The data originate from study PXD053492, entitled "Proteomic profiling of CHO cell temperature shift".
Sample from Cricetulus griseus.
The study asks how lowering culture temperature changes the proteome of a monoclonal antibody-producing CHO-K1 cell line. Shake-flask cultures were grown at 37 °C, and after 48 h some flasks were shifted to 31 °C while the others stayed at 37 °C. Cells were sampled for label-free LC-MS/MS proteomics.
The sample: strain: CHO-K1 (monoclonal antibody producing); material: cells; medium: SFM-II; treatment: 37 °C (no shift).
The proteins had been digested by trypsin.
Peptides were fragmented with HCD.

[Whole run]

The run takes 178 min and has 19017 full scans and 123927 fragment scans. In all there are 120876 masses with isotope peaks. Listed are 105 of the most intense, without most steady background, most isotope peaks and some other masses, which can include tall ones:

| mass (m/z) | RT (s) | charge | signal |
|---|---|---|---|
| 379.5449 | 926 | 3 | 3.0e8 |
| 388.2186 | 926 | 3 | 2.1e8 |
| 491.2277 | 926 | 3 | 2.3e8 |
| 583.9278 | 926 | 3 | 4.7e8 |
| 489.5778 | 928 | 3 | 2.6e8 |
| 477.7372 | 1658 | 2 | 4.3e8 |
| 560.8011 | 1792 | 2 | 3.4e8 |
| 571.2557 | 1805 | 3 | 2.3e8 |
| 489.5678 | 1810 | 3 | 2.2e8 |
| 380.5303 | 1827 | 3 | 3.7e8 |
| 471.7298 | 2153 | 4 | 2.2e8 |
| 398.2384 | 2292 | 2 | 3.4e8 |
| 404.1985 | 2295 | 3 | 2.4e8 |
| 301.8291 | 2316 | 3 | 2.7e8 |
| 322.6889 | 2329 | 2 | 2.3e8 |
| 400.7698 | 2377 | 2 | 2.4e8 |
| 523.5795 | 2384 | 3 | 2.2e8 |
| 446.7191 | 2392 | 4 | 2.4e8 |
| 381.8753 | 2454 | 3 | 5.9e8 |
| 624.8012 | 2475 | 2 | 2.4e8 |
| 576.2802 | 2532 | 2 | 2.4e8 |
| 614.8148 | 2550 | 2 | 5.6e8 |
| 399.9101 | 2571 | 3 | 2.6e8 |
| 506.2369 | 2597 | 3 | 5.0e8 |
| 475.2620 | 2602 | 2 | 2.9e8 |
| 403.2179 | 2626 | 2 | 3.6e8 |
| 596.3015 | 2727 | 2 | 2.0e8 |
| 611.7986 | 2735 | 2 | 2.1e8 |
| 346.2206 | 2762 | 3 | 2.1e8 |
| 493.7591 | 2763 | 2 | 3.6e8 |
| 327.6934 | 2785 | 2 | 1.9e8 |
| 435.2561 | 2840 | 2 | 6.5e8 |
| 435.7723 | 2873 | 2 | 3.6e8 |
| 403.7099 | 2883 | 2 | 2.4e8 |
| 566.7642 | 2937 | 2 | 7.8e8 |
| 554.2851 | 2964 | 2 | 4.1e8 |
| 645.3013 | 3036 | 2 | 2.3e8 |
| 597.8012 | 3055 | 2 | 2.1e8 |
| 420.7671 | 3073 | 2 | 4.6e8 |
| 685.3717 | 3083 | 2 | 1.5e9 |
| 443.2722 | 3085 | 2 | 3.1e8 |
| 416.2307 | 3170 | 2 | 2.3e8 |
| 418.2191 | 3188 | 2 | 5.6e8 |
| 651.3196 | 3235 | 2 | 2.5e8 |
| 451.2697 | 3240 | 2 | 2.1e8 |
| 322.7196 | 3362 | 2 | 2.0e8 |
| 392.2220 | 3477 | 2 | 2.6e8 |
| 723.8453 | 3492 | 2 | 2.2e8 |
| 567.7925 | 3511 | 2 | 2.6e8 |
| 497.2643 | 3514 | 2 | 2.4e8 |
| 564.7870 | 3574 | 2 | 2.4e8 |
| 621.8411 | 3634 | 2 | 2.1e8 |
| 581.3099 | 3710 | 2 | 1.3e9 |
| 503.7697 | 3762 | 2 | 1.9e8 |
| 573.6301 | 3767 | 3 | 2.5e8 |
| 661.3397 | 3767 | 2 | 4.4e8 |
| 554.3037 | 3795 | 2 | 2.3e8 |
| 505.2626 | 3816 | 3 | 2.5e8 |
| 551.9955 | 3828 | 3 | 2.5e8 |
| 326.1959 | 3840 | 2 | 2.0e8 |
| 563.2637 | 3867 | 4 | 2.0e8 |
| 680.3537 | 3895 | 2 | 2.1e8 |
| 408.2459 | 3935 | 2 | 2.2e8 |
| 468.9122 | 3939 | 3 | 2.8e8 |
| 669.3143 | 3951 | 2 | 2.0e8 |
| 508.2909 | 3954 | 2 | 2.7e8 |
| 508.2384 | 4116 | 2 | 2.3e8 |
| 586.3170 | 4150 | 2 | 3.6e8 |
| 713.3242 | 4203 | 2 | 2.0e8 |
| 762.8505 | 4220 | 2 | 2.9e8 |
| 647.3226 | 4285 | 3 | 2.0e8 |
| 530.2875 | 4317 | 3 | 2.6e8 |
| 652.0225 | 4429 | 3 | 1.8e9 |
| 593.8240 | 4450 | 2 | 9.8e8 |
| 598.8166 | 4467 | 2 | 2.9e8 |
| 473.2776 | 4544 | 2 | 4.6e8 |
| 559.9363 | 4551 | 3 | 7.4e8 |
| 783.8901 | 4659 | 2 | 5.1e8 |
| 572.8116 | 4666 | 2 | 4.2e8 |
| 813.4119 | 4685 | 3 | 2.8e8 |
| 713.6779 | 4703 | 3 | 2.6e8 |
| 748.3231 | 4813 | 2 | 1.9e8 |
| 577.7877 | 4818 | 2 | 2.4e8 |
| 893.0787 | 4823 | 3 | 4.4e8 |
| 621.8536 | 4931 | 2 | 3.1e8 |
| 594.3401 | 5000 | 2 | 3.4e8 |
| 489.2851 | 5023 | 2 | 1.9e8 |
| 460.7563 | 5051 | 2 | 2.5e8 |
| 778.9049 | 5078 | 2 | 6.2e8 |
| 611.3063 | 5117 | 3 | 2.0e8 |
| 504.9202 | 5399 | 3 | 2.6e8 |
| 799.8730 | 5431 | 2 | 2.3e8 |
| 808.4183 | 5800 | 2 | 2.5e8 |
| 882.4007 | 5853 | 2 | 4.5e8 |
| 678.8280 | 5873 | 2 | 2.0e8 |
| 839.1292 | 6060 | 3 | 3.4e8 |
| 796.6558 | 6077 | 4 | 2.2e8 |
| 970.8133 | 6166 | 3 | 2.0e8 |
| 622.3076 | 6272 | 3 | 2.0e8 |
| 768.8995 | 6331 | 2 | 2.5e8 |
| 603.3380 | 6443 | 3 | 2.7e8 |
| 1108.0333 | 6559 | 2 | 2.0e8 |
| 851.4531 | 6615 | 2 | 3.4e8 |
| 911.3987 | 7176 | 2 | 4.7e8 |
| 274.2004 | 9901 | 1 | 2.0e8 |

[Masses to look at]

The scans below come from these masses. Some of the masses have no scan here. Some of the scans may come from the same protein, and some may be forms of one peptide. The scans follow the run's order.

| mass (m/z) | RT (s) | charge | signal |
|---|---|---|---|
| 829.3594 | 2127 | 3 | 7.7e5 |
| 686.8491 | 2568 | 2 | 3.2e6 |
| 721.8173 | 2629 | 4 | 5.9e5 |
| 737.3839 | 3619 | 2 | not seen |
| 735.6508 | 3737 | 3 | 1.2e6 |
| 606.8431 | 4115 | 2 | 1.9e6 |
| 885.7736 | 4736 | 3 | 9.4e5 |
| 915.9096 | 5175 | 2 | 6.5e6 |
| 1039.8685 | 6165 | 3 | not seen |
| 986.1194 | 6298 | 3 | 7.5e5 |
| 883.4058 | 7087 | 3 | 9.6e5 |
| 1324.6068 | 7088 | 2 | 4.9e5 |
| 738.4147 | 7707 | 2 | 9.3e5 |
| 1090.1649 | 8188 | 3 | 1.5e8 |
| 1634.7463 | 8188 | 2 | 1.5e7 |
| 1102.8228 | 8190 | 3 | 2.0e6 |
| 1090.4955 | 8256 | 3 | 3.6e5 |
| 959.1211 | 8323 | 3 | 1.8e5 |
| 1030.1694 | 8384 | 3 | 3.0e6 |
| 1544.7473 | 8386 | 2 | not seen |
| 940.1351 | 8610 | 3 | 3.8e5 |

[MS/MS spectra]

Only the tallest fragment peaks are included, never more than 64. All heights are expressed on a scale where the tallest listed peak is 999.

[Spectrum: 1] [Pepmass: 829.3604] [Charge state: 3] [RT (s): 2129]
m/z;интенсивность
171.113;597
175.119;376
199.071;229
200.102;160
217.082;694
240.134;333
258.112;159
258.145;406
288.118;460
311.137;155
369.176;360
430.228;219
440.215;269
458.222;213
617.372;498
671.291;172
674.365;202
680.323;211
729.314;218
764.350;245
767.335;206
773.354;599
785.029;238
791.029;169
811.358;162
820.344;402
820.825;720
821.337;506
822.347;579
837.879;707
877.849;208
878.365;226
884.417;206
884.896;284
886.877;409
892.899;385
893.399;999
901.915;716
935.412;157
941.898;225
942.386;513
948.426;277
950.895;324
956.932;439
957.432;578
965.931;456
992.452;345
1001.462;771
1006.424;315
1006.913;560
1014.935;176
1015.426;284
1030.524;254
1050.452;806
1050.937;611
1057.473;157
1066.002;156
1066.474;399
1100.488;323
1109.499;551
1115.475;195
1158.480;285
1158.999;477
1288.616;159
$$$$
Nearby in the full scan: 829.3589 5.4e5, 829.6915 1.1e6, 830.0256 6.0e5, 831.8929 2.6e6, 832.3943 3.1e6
Annotation:
- b2, 171.113
- y1, 175.119
- int(SE-H2O), 199.071
- int(AQ), 200.102
- int(SE), 217.082
- b3-H2O, 240.134
- b3, 258.145
- int(SEA), 288.118
- b4-H2O, 369.176
- a5, 430.228
- b5-H2O, 440.215
- b5, 458.222
- y5, 617.372
- y13-H3PO4²⁺, 680.323
- y13²⁺, 729.314
- y15-H3PO4²⁺, 773.354
- y15²⁺, 822.347
- y16-H3PO4²⁺, 837.879
- y16-H2O²⁺, 877.849
- y16-NH3²⁺, 878.365
- y16²⁺, 886.877
- y17-H3PO4²⁺, 901.915
- y17-H2O²⁺, 941.898
- y17-NH3²⁺, 942.386
- y17²⁺, 950.895
- y18-H3PO4²⁺, 965.931
- y19-H3PO4²⁺, 1001.462
- y18-NH3²⁺, 1006.424
- y18²⁺, 1014.935
- y10-H3PO4, 1030.524
- y19²⁺, 1050.452
- b11, 1100.488
- y21-H3PO4²⁺, 1109.499
- y21²⁺, 1158.480
- y12-H3PO4, 1288.616
Top hit: GLSEAQQEGEAEEGATS[+79.9663]DGEKKR (0.80) or GLSEAQQEGEAEEGAT[+79.9663]SDGEKKR (0.20)
Too few site-determining ions to place the modification firmly.

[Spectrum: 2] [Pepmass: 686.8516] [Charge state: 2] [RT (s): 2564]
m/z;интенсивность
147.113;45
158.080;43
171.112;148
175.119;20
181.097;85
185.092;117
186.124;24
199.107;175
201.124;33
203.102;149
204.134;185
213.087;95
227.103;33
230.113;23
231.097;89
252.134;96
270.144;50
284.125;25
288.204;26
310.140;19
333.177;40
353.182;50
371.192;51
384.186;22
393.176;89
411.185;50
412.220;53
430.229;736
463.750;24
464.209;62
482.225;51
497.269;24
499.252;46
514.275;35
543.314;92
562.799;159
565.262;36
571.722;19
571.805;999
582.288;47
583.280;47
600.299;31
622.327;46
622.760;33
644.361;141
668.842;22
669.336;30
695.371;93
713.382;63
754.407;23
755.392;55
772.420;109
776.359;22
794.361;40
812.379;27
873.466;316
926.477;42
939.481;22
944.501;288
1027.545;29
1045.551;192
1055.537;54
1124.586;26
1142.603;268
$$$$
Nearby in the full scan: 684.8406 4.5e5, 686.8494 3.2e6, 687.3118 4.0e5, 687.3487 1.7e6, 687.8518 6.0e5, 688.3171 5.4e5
Annotation:
- y1, 147.113
- int(TP-CO), 171.112
- int(TP-H2O), 181.097
- y2-H2O, 186.124
- int(TP), 199.107
- a2, 203.102
- y2, 204.134
- b2-H2O, 213.087
- int(PE), 227.103
- int(TQ), 230.113
- b2, 231.097
- int(PTA-H2O), 252.134
- int(PTA), 270.144
- int(PEG), 284.125
- b3-H2O, 310.140
- y3, 333.177
- int(TPTA), 371.192
- b4-H2O, 411.185
- y4-H2O, 412.220
- y4, 430.229
- y9-H2O²⁺, 463.750
- b5-H2O, 482.225
- int(PTATQ), 499.252
- y10-H2O²⁺, 514.275
- y5, 543.314
- y11-H2O²⁺, 562.799
- y11²⁺, 571.805
- int(PTATQT), 600.299
- y12²⁺, 622.327
- y6, 644.361
- y7-H2O, 754.407
- y7-NH3, 755.392
- y7, 772.420
- b8-H2O, 812.379
- y8, 873.466
- y9, 944.501
- y10-H2O, 1027.545
- y10, 1045.551
- y11-H2O, 1124.586
- y11, 1142.603
Top hit: ETPTATQTLPEGK (0.99)

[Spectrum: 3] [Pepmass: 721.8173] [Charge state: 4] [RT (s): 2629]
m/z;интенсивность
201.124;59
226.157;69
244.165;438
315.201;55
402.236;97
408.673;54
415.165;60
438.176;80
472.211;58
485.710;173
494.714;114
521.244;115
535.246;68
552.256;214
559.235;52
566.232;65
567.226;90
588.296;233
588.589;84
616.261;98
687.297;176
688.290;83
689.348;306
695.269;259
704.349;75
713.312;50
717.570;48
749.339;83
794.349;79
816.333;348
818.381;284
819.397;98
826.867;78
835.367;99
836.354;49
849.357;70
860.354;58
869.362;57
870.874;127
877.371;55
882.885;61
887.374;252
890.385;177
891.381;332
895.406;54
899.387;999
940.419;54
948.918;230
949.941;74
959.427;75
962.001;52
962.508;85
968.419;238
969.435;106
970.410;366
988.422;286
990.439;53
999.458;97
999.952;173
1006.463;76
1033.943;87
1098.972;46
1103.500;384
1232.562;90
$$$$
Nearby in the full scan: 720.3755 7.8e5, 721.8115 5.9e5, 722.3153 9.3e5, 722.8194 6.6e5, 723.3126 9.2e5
Annotation:
- int(TV), 201.124
- y2-H2O, 226.157
- y2, 244.165
- y3, 315.201
- y4, 402.236
- b8²⁺, 408.673
- int(EPGM), 415.165
- int(GDHQ), 438.176
- b10-H2O²⁺, 485.710
- b10²⁺, 494.714
- b11-H2O²⁺, 535.246
- y11²⁺, 552.256
- b5, 559.235
- y6, 588.296
- b6, 616.261
- b7, 687.297
- y7, 689.348
- precursor-NH3⁴⁺, 717.570
- y14²⁺, 749.339
- b8, 816.333
- y8, 818.381
- b17²⁺, 826.867
- y16²⁺, 835.367
- b9-H2O, 869.362
- y17²⁺, 870.874
- b18-NH3²⁺, 882.885
- b9, 887.374
- y18-H2O²⁺, 890.385
- b18²⁺, 891.381
- y18²⁺, 899.387
- y19-NH3²⁺, 940.419
- y19²⁺, 948.918
- b20-H2O²⁺, 959.427
- b20²⁺, 968.419
- b10-H2O, 970.410
- b10, 988.422
- y20-H2O²⁺, 990.439
- y20²⁺, 999.458
- y20²⁺ isotope, 999.952
- y10, 1006.463
- b21²⁺, 1033.943
- y11, 1103.500
- y12, 1232.562
Top hit: KDEGEGAEATVGAGDHQEPGMETGESAPK (0.99)

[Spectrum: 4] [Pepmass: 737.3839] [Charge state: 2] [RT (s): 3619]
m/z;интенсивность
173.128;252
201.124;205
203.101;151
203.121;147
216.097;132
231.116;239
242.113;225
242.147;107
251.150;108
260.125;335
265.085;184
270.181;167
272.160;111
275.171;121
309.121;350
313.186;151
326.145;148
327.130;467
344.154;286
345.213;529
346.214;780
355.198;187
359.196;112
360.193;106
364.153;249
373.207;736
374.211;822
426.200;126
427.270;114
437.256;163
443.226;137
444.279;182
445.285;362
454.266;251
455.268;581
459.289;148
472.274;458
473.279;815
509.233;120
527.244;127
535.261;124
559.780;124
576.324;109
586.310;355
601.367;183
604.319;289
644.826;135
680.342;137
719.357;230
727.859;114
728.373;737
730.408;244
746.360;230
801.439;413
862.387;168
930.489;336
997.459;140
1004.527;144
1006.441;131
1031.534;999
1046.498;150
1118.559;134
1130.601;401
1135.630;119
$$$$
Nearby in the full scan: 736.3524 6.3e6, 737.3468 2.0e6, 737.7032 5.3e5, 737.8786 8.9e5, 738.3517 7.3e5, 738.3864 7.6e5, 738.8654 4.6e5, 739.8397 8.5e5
Annotation:
- b2, 216.097
- y2, 275.171
- int(LAQ), 313.186
- b3-H2O, 326.145
- b3-NH3, 327.130
- b3, 344.154
- y3, 346.214
- b4-NH3, 426.200
- b4, 443.226
- y4, 459.289
- b5-NH3, 527.244
- y6, 601.367
- precursor-H2O²⁺, 728.373
- y7, 730.408
- y8, 801.439
- y9, 930.489
- b10-H2O, 997.459
- y10, 1031.534
- y11, 1130.601
Top hit: QSQVTEAEAALAQK (0.90)

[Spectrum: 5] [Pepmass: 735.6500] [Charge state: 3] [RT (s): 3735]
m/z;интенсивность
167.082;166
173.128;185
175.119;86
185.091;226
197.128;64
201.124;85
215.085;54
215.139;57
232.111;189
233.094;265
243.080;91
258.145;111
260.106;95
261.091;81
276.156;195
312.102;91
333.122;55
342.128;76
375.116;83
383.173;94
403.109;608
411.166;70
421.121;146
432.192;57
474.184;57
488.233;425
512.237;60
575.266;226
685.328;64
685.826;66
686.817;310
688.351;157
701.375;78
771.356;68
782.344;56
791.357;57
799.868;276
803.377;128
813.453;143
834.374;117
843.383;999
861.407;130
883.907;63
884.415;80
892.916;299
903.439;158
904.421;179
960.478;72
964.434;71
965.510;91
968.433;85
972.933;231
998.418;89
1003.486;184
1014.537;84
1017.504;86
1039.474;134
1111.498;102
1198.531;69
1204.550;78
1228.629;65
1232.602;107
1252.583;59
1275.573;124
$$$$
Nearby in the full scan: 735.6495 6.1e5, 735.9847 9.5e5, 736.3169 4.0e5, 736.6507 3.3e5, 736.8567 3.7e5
Annotation:
- int(SP-H2O), 167.082
- int(LS-CO), 173.128
- int(SP), 185.091
- int(LT-H2O), 197.128
- int(LS), 201.124
- int(LT), 215.139
- int(C[+57.0215]V-CO), 232.111
- a2, 233.094
- b2-H2O, 243.080
- y2-H2O, 258.145
- int(C[+57.0215]V), 260.106
- b2, 261.091
- y2, 276.156
- int(PDE), 342.128
- b3-H2O, 403.109
- b3, 421.121
- y4, 488.233
- y5, 575.266
- y12²⁺, 685.328
- y12²⁺ isotope, 685.826
- y6, 688.351
- y14²⁺, 771.356
- y15-NH3²⁺, 791.357
- y15²⁺, 799.868
- y7, 803.377
- y16-H2O²⁺, 834.374
- y16²⁺, 843.383
- y17-H2O²⁺, 883.907
- y17-H2O²⁺ isotope, 884.415
- y17²⁺, 892.916
- y8, 904.421
- y18²⁺, 972.933
- y9, 1017.504
- y11, 1232.602
Top hit: EMC[+57.0215]VSGGDHSQLTDLSPDEK (0.99)

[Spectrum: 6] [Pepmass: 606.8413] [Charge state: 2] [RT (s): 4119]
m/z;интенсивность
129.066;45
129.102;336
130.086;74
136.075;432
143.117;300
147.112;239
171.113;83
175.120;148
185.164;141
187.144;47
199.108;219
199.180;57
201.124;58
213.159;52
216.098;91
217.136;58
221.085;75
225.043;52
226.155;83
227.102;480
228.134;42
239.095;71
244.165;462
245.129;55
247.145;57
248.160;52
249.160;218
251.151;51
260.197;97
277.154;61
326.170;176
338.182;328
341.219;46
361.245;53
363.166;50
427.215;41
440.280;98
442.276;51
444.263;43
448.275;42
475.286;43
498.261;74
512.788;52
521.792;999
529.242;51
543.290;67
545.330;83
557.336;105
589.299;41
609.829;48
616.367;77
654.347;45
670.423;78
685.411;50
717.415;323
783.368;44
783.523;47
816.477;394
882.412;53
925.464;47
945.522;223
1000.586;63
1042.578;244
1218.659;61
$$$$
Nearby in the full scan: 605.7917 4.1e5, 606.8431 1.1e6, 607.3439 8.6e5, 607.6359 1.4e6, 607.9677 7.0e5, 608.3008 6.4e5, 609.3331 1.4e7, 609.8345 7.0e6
Annotation:
- y1-H2O, 129.102
- y1-NH3, 130.086
- a2, 143.117
- y1, 147.112
- b2, 171.113
- int(AGV), 228.134
- y2, 260.197
- int(VPE), 326.170
- y10-H2O²⁺, 512.788
- y10²⁺, 521.792
- y5, 545.330
- y6, 616.367
- y7, 717.415
- y8, 816.477
- y9, 945.522
- y10, 1042.578
Top hit: AVPEVTAGVELK (0.99)

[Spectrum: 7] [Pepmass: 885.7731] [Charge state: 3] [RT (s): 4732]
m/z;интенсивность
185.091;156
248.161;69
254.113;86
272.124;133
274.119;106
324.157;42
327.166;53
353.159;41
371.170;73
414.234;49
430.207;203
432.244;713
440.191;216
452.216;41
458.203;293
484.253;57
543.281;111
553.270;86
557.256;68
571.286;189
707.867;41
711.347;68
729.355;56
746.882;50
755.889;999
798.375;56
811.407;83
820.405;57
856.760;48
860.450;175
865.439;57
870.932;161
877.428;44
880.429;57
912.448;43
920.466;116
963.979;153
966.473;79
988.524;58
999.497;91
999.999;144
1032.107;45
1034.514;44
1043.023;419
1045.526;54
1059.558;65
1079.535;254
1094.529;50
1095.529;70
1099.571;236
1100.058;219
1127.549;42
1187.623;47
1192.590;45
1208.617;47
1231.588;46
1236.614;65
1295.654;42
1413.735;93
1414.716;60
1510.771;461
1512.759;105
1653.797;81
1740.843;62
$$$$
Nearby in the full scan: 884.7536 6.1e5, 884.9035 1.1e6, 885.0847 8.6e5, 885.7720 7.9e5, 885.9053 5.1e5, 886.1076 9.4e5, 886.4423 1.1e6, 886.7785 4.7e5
Annotation:
- b2, 185.091
- y2, 248.161
- b3-H2O, 254.113
- b3, 272.124
- int(SW), 274.119
- int(EPP), 324.157
- int(PSW-H2O), 353.159
- int(PSW), 371.170
- y4-H2O, 414.234
- a4, 430.207
- y4, 432.244
- b4-H2O, 440.191
- int(PPEQ), 452.216
- b4, 458.203
- int(PSWI), 484.253
- b5-H2O, 553.270
- b5, 571.286
- b7-H2O, 711.347
- b7, 729.355
- y14-H2O²⁺, 746.882
- y14²⁺, 755.889
- b8-H2O, 798.375
- y15-H2O²⁺, 811.407
- y15²⁺, 820.405
- y24³⁺, 856.760
- y8, 860.450
- y16²⁺, 870.932
- y17²⁺, 920.466
- y18²⁺, 963.979
- y9, 988.524
- y19²⁺, 999.497
- y19²⁺ isotope, 999.999
- y20-NH3²⁺, 1034.514
- y20²⁺, 1043.023
- y10, 1059.558
- y21²⁺, 1099.571
- b11-H2O, 1127.549
- y11, 1187.623
- y22²⁺, 1192.590
- y13, 1413.735
- y14, 1510.771
- y16, 1740.843
Top hit: SPSWISASVTEPPEQAKDEAIPSTK (0.99)

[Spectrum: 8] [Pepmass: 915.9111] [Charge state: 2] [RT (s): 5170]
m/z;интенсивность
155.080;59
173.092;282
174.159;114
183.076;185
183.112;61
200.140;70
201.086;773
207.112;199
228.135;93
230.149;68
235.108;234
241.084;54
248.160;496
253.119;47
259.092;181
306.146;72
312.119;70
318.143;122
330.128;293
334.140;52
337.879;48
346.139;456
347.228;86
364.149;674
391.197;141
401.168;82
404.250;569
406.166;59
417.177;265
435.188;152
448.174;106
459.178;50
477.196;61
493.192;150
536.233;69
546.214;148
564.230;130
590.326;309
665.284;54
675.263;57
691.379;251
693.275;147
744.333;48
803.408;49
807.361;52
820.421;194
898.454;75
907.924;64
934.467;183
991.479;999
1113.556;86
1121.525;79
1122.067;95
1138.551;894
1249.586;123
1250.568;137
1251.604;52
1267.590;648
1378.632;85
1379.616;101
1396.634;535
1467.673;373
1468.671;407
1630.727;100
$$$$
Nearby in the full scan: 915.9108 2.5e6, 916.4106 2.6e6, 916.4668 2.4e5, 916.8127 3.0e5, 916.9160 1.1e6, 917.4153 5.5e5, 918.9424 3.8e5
Annotation:
- a2, 173.092
- b2-H2O, 183.076
- b2, 201.086
- int(AY-CO), 207.112
- y2-H2O, 230.149
- int(AY), 235.108
- int(EE-H2O), 241.084
- y2, 248.160
- int(EE), 259.092
- int(AYA), 306.146
- int(AEE-H2O), 312.119
- int(AEE), 330.128
- int(EFG), 334.140
- b3-H2O, 346.139
- y3, 347.228
- b3, 364.149
- y4, 404.250
- b4-H2O, 417.177
- b4, 435.188
- int(AEEF), 477.196
- int(YAEE), 493.192
- a5, 536.233
- b5-H2O, 546.214
- b5, 564.230
- y5, 590.326
- b6-H2O, 675.263
- y6, 691.379
- b6, 693.275
- y14-NH3²⁺, 807.361
- y7, 820.421
- y8, 934.467
- y9, 991.479
- y10-NH3, 1121.525
- y10, 1138.551
- y11-H2O, 1249.586
- y11-NH3, 1250.568
- y11, 1267.590
- y12-H2O, 1378.632
- y12-NH3, 1379.616
- y12, 1396.634
- y13, 1467.673
- y13 isotope, 1468.671
- y14, 1630.727
Top hit: EAYAEEFGNETWGVTK (0.99)

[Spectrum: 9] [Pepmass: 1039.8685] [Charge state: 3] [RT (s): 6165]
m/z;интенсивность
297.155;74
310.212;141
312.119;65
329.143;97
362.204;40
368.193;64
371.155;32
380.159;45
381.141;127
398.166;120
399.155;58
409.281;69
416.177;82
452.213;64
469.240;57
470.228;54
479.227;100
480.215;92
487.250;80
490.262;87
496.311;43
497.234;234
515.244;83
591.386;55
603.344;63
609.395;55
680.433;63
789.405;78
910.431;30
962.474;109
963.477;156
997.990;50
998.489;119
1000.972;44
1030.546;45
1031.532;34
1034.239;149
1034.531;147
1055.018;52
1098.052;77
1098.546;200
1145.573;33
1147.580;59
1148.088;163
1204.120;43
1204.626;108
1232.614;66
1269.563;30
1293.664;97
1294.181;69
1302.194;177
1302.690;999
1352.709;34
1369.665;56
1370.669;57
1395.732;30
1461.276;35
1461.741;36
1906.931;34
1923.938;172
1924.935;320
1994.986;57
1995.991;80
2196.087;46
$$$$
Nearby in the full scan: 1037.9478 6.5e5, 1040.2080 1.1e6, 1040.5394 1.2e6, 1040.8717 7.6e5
Annotation:
- int(PVI), 310.212
- b3-NH3, 312.119
- b3, 329.143
- y3, 362.204
- b4-H2O, 398.166
- b4-NH3, 399.155
- int(VPVI), 409.281
- b4, 416.177
- a5, 487.250
- y5, 490.262
- int(PVIVS), 496.311
- b5-H2O, 497.234
- b5, 515.244
- y6, 603.344
- int(PVIVSL), 609.395
- y8, 789.405
- y18²⁺, 962.474
- y19²⁺, 997.990
- y19²⁺ isotope, 998.489
- y10, 1030.546
- y21²⁺, 1098.052
- y11, 1145.573
- y22²⁺, 1147.580
- y23²⁺, 1204.120
- y23²⁺ isotope, 1204.626
- y12, 1232.614
- y25-NH3²⁺, 1293.664
- y25²⁺, 1302.194
- y13, 1369.665
- y13 isotope, 1370.669
- y18-NH3, 1906.931
- y18, 1923.938
- y18 isotope, 1924.935
- y19, 1994.986
- y19 isotope, 1995.991
Top hit: QAESVPVIVSLAPENTLHSDLQGEIGASQK (0.99)

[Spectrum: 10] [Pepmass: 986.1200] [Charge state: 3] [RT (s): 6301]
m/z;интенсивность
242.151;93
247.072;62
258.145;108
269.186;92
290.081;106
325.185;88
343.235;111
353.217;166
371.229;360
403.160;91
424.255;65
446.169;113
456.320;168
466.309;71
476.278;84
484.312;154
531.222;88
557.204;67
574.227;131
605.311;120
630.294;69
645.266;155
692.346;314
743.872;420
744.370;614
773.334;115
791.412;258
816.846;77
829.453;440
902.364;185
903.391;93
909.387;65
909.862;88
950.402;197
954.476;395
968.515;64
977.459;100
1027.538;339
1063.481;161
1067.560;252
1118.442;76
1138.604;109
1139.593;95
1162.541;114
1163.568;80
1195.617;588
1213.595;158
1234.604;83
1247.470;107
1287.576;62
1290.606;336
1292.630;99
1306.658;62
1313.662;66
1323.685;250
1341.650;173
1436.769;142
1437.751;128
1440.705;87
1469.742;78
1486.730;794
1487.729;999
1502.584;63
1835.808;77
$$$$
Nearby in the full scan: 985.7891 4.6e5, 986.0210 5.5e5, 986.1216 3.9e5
Annotation:
- int(GAL), 242.151
- b2, 247.072
- b4, 446.169
- y4, 476.278
- b5-NH3, 557.204
- b5, 574.227
- y5, 605.311
- b6, 645.266
- y6, 692.346
- b7, 773.334
- y7, 791.412
- b8, 902.364
- y8, 954.476
- y9, 1067.560
- b10, 1118.442
- y10, 1138.604
- y11, 1195.617
- b11, 1247.470
- y12-NH3, 1306.658
- y12, 1323.685
- y13, 1436.769
- b14-NH3, 1502.584
Top hit: MDAQQAQESEEGSQLQGALYVSEELSK at M+1 (0.99)

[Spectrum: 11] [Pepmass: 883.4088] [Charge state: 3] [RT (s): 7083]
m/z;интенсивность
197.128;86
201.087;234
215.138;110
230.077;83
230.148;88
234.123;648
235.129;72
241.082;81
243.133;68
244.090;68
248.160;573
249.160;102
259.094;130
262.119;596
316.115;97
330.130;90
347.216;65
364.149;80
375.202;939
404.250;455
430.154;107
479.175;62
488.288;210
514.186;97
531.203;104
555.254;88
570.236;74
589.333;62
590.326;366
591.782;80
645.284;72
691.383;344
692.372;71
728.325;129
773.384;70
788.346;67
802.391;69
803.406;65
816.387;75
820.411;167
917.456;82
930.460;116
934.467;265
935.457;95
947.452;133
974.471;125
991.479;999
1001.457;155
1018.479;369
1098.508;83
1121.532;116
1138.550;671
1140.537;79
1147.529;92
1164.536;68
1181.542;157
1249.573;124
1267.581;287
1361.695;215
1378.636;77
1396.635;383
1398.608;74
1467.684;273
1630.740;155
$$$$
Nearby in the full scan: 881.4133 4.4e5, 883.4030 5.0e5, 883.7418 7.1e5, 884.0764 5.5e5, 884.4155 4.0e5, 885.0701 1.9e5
Against scan 8, this peptide measures about 817.40 Da heavier. The peaks in common include that scan's y7, y8, y9, y10, y11, y12, y13 and y14. Moved by the same mass: scan 8's b2 to 1018.479 (b9 here), b3 to 1181.542 (b10 here).
Annotation:
- int(IT-H2O), 197.128
- int(EA), 201.087
- int(IT), 215.138
- int(ND), 230.077
- y2-H2O, 230.148
- a2, 234.123
- int(EE-H2O), 241.082
- y2, 248.160
- int(EE), 259.094
- b2, 262.119
- int(DEA), 316.115
- int(AEE), 330.130
- int(EAY), 364.149
- b3, 375.202
- y4, 404.250
- int(NDEA), 430.154
- int(DEAY), 479.175
- b4, 488.288
- b5, 589.333
- y5, 590.326
- y6, 691.383
- y7-NH3, 803.406
- y7, 820.411
- y8, 934.467
- b8, 947.452
- y9-NH3, 974.471
- y9, 991.479
- b9-NH3, 1001.457
- b9, 1018.479
- y10-NH3, 1121.532
- y10, 1138.550
- b10-NH3, 1164.536
- b10, 1181.542
- y11-H2O, 1249.573
- y11, 1267.581
- y12-H2O, 1378.636
- y12, 1396.635
- y13, 1467.684
- y14, 1630.740
Top hit: NFLITNDEAYAEEFGNETWGVTK (0.99)

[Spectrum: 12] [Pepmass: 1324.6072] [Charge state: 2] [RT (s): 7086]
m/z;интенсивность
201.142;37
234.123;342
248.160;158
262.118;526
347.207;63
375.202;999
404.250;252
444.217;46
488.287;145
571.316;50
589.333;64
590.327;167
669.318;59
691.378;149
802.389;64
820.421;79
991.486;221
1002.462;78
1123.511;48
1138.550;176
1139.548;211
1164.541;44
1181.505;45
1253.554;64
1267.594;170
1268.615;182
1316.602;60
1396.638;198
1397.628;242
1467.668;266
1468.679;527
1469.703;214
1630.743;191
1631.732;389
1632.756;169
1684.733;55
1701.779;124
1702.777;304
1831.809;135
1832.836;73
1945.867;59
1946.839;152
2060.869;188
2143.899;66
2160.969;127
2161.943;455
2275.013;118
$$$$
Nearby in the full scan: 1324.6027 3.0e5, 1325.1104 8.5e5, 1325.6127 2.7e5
Same neutral mass as scan 11, in a different charge state and at about the same time. The peaks in common include scan 11's y6, y7, y9, y10, y11, y12, y13 and y14.
Annotation:
- a2, 234.123
- y2, 248.160
- b2, 262.118
- a3, 347.207
- b3, 375.202
- y4, 404.250
- b4, 488.287
- b5-H2O, 571.316
- b5, 589.333
- y5, 590.327
- y6, 691.378
- y7, 820.421
- y9, 991.486
- y10, 1138.550
- y10 isotope, 1139.548
- y11, 1267.594
- y12, 1396.638
- y13, 1467.668
- y14, 1630.743
- y15-NH3, 1684.733
- y15, 1701.779
- y19-NH3, 2143.899
Top hit: NFLITNDEAYAEEFGNETWGVTK (0.99)

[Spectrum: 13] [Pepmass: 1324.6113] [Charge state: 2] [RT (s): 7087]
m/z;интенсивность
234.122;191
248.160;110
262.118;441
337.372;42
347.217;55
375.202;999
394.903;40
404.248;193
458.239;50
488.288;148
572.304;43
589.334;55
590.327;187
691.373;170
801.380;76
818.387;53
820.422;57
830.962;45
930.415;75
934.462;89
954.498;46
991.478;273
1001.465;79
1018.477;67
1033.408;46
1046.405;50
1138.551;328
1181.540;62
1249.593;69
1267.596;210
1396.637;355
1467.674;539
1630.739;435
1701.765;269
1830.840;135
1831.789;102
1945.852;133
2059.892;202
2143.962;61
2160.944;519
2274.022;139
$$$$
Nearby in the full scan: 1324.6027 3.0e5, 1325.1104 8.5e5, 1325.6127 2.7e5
The same neutral mass as scan 11, at another charge and at about the same time. Recurring here: that scan's y7, y8, y9, y10, y11, y12, y13 and y14.
Annotation:
- a2, 234.122
- y2, 248.160
- b2, 262.118
- b3, 375.202
- y4, 404.248
- b4, 488.288
- b5-NH3, 572.304
- b5, 589.334
- y5, 590.327
- y6, 691.373
- b7-NH3, 801.380
- y7, 820.422
- b8-NH3, 930.415
- y8, 934.462
- y9, 991.478
- b9-NH3, 1001.465
- b9, 1018.477
- y10, 1138.551
- b10, 1181.540
- y11-H2O, 1249.593
- y11, 1267.596
- y12, 1396.637
- y13, 1467.674
- y14, 1630.739
- y15, 1701.765
- y16, 1830.840
- y17, 1945.852
- y18, 2059.892
- y19, 2160.944
- y20, 2274.022
Top hit: NFLITNDEAYAEEFGNETWGVTK (0.99)

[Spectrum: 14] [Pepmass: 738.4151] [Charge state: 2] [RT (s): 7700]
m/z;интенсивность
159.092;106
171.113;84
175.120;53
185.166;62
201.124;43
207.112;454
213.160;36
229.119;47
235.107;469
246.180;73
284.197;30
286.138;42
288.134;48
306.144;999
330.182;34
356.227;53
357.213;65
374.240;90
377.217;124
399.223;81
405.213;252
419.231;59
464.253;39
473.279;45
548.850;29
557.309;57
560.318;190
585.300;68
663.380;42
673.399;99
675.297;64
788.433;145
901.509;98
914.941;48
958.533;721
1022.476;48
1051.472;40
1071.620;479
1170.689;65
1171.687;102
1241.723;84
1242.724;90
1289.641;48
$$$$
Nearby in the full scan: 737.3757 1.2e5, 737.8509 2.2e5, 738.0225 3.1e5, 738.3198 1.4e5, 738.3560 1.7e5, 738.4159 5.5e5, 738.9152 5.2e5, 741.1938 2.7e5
Annotation:
- W immonium, 159.092
- int(AV), 171.113
- int(VL-CO), 185.166
- int(LD-CO), 201.124
- a2, 207.112
- int(VL), 213.160
- int(LD), 229.119
- b2, 235.107
- y2, 246.180
- int(AVL), 284.197
- int(GLD), 286.138
- b3-H2O, 288.134
- b3, 306.144
- y3-H2O, 356.227
- y3-NH3, 357.213
- y3, 374.240
- a4, 377.217
- int(LGLD), 399.223
- b4, 405.213
- b6-H2O, 557.309
- y4, 560.318
- y5, 673.399
- y6, 788.433
- y7, 901.509
- y8, 958.533
- y9, 1071.620
- y10, 1170.689
- y11, 1241.723
- y11 isotope, 1242.724
Top hit: SFAVLGLDLWQVK (0.99)

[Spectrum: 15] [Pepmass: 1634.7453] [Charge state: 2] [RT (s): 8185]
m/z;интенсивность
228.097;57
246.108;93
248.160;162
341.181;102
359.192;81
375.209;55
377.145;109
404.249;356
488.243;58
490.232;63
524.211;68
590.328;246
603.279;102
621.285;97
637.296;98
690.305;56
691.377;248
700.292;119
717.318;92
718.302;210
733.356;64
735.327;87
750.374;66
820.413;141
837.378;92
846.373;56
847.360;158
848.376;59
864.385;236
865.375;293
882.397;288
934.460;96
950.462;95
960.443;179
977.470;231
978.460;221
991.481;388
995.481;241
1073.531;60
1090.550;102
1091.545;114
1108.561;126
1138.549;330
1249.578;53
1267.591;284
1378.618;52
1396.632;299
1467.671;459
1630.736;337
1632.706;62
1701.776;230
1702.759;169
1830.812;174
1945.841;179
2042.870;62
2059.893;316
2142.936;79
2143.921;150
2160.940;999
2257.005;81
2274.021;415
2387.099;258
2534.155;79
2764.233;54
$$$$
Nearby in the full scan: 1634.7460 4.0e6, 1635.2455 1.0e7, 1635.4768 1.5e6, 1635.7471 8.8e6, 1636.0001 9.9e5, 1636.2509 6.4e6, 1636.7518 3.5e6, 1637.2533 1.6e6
Relative to scan 13, the neutral mass is about 620.27 Da heavier. Shared peaks include scan 13's y13, y14, y15, y16, y17, y18, y19 and y20. Moved by the same mass: that scan's b2 to 882.397 (b8 here), b3 to 995.481 (b9 here), b4 to 1108.561 (b10 here).
Annotation:
- b3-H2O, 228.097
- b3, 246.108
- y2, 248.160
- b4-H2O, 341.181
- b4, 359.192
- int(FDN), 377.145
- y4, 404.249
- int(IFDN), 490.232
- int(FDNF), 524.211
- y5, 590.328
- b6-H2O, 603.279
- b6, 621.285
- y6, 691.377
- b7-H2O, 717.318
- b7-NH3, 718.302
- b7, 735.327
- y7, 820.413
- b8-H2O, 864.385
- b8-NH3, 865.375
- b8, 882.397
- y8, 934.460
- b9-H2O, 977.470
- b9-NH3, 978.460
- y9, 991.481
- b9, 995.481
- b10-H2O, 1090.550
- b10-NH3, 1091.545
- b10, 1108.561
- y10, 1138.549
- y11-H2O, 1249.578
- y11, 1267.591
- y12-H2O, 1378.618
- y12, 1396.632
- y13, 1467.671
- y14, 1630.736
- y15, 1701.776
- y16, 1830.812
- y17, 1945.841
- y18-NH3, 2042.870
- y18, 2059.893
- y19-H2O, 2142.936
- y19-NH3, 2143.921
- y19, 2160.940
- y20-NH3, 2257.005
- y20, 2274.021
- y21, 2387.099
- y22, 2534.155
Top hit: SGTIFDNFLITNDEAYAEEFGNETWGVTK (0.99)

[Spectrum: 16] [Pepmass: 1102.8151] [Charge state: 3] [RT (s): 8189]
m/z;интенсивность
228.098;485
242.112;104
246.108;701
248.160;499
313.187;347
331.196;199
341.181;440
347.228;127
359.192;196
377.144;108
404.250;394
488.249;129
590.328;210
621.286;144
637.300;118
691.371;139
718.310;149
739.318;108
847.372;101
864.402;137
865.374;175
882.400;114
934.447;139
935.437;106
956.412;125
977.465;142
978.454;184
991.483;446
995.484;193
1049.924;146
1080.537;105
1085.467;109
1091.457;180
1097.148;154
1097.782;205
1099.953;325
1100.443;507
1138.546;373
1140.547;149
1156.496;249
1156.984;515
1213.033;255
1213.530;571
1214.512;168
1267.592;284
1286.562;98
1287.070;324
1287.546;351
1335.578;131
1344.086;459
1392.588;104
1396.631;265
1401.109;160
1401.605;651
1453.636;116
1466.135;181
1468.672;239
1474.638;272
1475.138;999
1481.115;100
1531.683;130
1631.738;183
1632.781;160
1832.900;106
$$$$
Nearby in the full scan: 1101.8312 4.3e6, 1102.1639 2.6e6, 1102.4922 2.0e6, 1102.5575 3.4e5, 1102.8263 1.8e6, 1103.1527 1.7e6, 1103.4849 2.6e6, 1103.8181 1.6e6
Relative to scan 15, the neutral mass is about 37.95 Da heavier. Recurring here: scan 15's y4, y5, y6, y8, y9, y10, y11 and y12.
Annotation:
- b3-H2O, 228.098
- b3, 246.108
- y2, 248.160
- a4, 331.196
- b4-H2O, 341.181
- y3, 347.228
- b4, 359.192
- int(FDN), 377.144
- y4, 404.250
- b5-H2O, 488.249
- y5, 590.328
- b6, 621.286
- y6, 691.371
- b7-NH3, 718.310
- b8-NH3, 865.374
- b8, 882.400
- y8, 934.447
- b9-H2O, 977.465
- b9-NH3, 978.454
- y9, 991.483
- b9, 995.484
- precursor-NH3³⁺, 1097.148
- y19²⁺, 1099.953
- y10, 1138.546
- y20²⁺, 1156.496
- y21²⁺, 1213.033
- y21²⁺ isotope, 1213.530
- y11, 1267.592
- y22²⁺, 1286.562
- y24-NH3²⁺, 1392.588
- y12, 1396.631
- y24²⁺, 1401.109
- y25-NH3²⁺, 1466.135
- y25²⁺, 1474.638
Top hit: SGTIFDNFLITNDEAYAEEFGNETWGVTK and a calcium ion in place of two protons (+37.947 Da), position not fixed by the fragments (0.90)

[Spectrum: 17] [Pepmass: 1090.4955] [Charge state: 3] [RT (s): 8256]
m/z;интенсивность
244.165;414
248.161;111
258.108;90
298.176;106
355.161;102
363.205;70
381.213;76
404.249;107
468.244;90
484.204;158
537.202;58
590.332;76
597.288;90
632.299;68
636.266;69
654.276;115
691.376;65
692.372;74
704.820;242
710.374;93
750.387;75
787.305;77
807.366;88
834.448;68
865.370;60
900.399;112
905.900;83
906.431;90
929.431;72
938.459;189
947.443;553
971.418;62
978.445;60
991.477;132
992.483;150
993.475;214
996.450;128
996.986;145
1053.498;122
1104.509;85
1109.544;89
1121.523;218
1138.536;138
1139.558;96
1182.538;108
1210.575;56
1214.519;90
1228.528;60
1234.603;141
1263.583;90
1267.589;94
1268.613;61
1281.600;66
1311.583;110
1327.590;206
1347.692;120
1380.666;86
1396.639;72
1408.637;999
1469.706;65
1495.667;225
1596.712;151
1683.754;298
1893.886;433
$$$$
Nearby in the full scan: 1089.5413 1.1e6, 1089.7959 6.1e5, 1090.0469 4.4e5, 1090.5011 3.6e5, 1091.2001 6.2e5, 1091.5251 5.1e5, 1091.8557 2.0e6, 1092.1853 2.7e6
Against scan 15, this peptide measures about 0.99 Da heavier. Recurring here: that scan's y2, y4, y5, y6, y9, y10, y11 and y12. Moved by the same mass: scan 15's b9 to 996.450, b10 to 1109.544.
Annotation:
- y2, 248.161
- y4, 404.249
- y5, 590.332
- y6, 691.376
- y14-NH3²⁺, 807.366
- b8-H2O, 865.370
- b9-H2O, 978.445
- y9, 991.477
- y9 isotope, 992.483
- b9, 996.450
- b10, 1109.544
- y10-NH3, 1121.523
- y10, 1138.536
- b11, 1210.575
- y11, 1267.589
- y12, 1396.639
- y15-H2O, 1683.754
Top hit: SGTIFDN[+0.9840]FLITNDEAYAEEFGNETWGVTK (0.80)

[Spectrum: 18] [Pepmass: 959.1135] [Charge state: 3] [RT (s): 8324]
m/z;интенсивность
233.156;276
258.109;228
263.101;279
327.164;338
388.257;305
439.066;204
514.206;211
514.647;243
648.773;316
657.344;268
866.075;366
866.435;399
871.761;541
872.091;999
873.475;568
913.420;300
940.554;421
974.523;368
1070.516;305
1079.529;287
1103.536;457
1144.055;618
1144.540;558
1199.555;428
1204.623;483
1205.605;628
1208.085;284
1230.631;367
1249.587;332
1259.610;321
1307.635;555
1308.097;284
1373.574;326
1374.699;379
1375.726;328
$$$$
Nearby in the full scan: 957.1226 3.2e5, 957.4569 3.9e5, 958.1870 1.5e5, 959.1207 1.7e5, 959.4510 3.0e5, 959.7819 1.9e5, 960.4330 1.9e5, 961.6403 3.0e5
Annotation:
- b2, 263.101
- y4, 388.257
- y24³⁺, 871.761
- y24³⁺ isotope, 872.091
- y9, 873.475
- y10, 974.523
- y20²⁺, 1070.516
- y21²⁺, 1144.055
- y22-NH3²⁺, 1199.555
- y12, 1204.623
- y22²⁺, 1208.085
- y23-H2O²⁺, 1249.587
- b11, 1373.574
- y14, 1374.699
Top hit: FDPTQFQDC[+57.0215]IVQGLTETGADLEAVAK, carrying a sodium ion in place of a proton (+21.982 Da) at an undetermined site (0.40)

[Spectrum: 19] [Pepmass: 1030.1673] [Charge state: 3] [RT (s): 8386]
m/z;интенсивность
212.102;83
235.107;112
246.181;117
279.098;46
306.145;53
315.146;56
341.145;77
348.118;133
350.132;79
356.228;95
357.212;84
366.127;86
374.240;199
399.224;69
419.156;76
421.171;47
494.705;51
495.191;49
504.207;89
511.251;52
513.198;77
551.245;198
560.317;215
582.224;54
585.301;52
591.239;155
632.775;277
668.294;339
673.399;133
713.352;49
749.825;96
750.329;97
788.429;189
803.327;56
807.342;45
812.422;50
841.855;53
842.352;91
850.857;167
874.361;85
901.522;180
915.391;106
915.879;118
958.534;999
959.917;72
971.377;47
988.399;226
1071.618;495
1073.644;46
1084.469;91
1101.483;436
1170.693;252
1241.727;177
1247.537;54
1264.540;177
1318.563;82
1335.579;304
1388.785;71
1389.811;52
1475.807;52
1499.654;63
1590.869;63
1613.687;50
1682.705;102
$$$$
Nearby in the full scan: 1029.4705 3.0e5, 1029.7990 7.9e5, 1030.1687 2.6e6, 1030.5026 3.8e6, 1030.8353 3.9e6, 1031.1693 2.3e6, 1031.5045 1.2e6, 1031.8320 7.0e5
Against scan 14, this peptide measures about 1612.66 Da heavier. The peaks in common include scan 14's y4, y5, y6, y7, y8, y9, y10 and y11.
Annotation:
- b2, 212.102
- int(YA), 235.107
- y2, 246.181
- int(YD), 279.098
- int(SFA), 306.145
- int(WQ), 315.146
- b3, 341.145
- int(YDS-H2O), 348.118
- int(AYD), 350.132
- y3-H2O, 356.228
- y3-NH3, 357.212
- int(YDS), 366.127
- y3, 374.240
- int(LGLD), 399.224
- int(DSFA), 421.171
- b4, 504.207
- int(IYAY), 511.251
- int(YAYD), 513.198
- y4, 560.317
- b5, 591.239
- y5, 673.399
- y6, 788.429
- b7, 803.327
- b8, 874.361
- y7, 901.522
- y8, 958.534
- b9-NH3, 971.377
- b9, 988.399
- y9, 1071.618
- b10-NH3, 1084.469
- b10, 1101.483
- y10, 1170.693
- y11, 1241.727
- b11-NH3, 1247.537
- b11, 1264.540
- b12-NH3, 1318.563
- b12, 1335.579
- y12, 1388.785
- y13, 1475.807
- y14, 1590.869
- b14, 1613.687
- b15-H2O, 1682.705
Top hit: NPEYSPDANIYAYDSFAVLGLDLWQVK (0.85) or PNEYSPDANIYAYDSFAVLGLDLWQVK (0.10)
The peaks leave doubt about the order of one residue pair.

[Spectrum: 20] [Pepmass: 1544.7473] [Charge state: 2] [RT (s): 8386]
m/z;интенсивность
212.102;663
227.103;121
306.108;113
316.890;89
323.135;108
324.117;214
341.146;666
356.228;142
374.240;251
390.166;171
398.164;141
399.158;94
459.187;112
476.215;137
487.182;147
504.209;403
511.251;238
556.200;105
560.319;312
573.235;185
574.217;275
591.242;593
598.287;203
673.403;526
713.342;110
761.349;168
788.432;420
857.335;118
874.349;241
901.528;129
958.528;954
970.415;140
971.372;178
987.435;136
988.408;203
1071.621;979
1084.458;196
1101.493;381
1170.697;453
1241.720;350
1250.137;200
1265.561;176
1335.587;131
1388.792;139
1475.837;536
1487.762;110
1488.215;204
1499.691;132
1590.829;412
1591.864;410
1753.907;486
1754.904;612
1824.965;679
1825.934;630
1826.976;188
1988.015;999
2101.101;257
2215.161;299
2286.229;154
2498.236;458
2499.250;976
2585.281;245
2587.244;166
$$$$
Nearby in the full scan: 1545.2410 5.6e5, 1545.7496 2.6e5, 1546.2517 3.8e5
Same neutral mass as scan 19, in a different charge state and at about the same time. Shared peaks include that scan's y6, y7, y8, y9, y10, y11, y12 and y13.
Annotation:
- b2, 212.102
- int(PE), 227.103
- b3-H2O, 323.135
- b3-NH3, 324.117
- b3, 341.146
- y3-H2O, 356.228
- y3, 374.240
- int(PEY), 390.166
- int(PDAN), 398.164
- a4, 476.215
- b4-NH3, 487.182
- b4, 504.209
- int(PDANI), 511.251
- y4, 560.319
- b5-H2O, 573.235
- b5-NH3, 574.217
- b5, 591.242
- y5, 673.403
- y6, 788.432
- b8-NH3, 857.335
- b8, 874.349
- y7, 901.528
- y8, 958.528
- b9-NH3, 971.372
- b9, 988.408
- y9, 1071.621
- b10-NH3, 1084.458
- b10, 1101.493
- y10, 1170.697
- y11, 1241.720
- b12, 1335.587
- y12, 1388.792
- y13, 1475.837
- y14, 1590.829
- y15, 1753.907
- y15 isotope, 1754.904
- y16, 1824.965
- y17, 1988.015
- y18, 2101.101
- y19, 2215.161
- y22, 2498.236
- y22 isotope, 2499.250
- y23, 2585.281
Top hit: NPEYSPDANIYAYDSFAVLGLDLWQVK (0.99)

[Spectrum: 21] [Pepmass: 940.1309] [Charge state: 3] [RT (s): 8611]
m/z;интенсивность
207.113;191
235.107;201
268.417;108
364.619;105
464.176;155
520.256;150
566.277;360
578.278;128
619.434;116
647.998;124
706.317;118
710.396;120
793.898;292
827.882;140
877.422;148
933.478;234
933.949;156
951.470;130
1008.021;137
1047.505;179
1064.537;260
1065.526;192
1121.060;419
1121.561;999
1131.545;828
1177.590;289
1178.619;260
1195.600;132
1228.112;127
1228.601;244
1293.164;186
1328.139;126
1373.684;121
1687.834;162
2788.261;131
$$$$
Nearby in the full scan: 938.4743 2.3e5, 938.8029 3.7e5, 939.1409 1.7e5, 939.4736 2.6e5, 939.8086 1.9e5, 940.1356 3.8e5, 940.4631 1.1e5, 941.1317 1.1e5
Annotation:
- a2, 207.113
- b2, 235.107
- y4, 520.256
- y11²⁺, 566.277
- b5, 578.278
- y6, 706.317
- y21²⁺, 1047.505
- y22²⁺, 1121.060
- y22²⁺ isotope, 1121.561
- y11, 1131.545
- y23²⁺, 1177.590
- y24²⁺, 1228.112
- y26²⁺, 1328.139
- b16, 1687.834
Top hit: YAETLFDILVAGGMLAPGGTLADDVMR plus a sodium ion in place of a proton (+21.982 Da), site not determined (0.40)

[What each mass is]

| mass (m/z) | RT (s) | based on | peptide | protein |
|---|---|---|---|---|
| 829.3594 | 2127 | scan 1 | GLSEAQQEGEAEEGATS[+79.9663]DGEKKR (site uncertain) | Akap12 |
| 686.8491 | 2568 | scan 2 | ETPTATQTLPEGK | Akap12 |
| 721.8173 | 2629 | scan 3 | KDEGEGAEATVGAGDHQEPGMETGESAPK | Akap12 |
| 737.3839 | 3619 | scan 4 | QSQVTEAEAALAQK | Akap12 |
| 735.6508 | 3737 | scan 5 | EMC[+57.0215]VSGGDHSQLTDLSPDEK | Akap12 |
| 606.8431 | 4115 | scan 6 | AVPEVTAGVELK | Akap12 |
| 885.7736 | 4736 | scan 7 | SPSWISASVTEPPEQAKDEAIPSTK | Akap12 |
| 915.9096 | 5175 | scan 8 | EAYAEEFGNETWGVTK | CALR |
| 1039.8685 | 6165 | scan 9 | QAESVPVIVSLAPENTLHSDLQGEIGASQK | Akap12 |
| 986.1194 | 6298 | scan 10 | MDAQQAQESEEGSQLQGALYVSEELSK at M+1 | Akap12 |
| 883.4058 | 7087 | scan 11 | NFLITNDEAYAEEFGNETWGVTK | CALR |
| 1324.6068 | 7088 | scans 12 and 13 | NFLITNDEAYAEEFGNETWGVTK | CALR |
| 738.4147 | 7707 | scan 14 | SFAVLGLDLWQVK | CALR |
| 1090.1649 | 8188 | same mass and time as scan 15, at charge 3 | SGTIFDNFLITNDEAYAEEFGNETWGVTK | CALR |
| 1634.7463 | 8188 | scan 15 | SGTIFDNFLITNDEAYAEEFGNETWGVTK | CALR |
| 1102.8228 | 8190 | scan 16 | SGTIFDNFLITNDEAYAEEFGNETWGVTK and a calcium ion in place of two protons (+37.947 Da), position not fixed by the fragments | CALR |
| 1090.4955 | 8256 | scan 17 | SGTIFDN[+0.9840]FLITNDEAYAEEFGNETWGVTK (uncertain) | CALR, if the peptide is right |
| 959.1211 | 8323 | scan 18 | FDPTQFQDC[+57.0215]IVQGLTETGADLEAVAK plus a sodium ion in place of a proton (+21.982 Da), site not determined (only a guess) | xanthine dehydrogenase (G3HUL2), if the peptide is right |
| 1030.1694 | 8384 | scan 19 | NPEYSPDANIYAYDSFAVLGLDLWQVK | CALR |
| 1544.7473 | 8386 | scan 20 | NPEYSPDANIYAYDSFAVLGLDLWQVK | CALR |
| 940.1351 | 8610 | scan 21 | YAETLFDILVAGGMLAPGGTLADDVMR and a sodium ion in place of a proton (+21.982 Da), position not fixed by the fragments (only a guess) | xanthine dehydrogenase (G3HUL2), if the peptide is right |

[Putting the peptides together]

- Scans 1, 2, 3, 4, 5, 6, 7, 9 and 10: 9 peptides of A kinase anchor protein 12 (Akap12, A0A8C2MXL0). These scans cover residues 186-214, 452-471, 567-589, 841-867, 891-915, 926-938, 1102-1113, 1179-1192 and 1444-1473 of its 1724 residues.
- Scans 8, 11, 12, 13, 14, 15, 16, 19 and 20: 5 peptides of Calreticulin (CALR, Q8K3H7). These scans cover residues 296-351 of its 417 residues. Scan 17 may belong here too.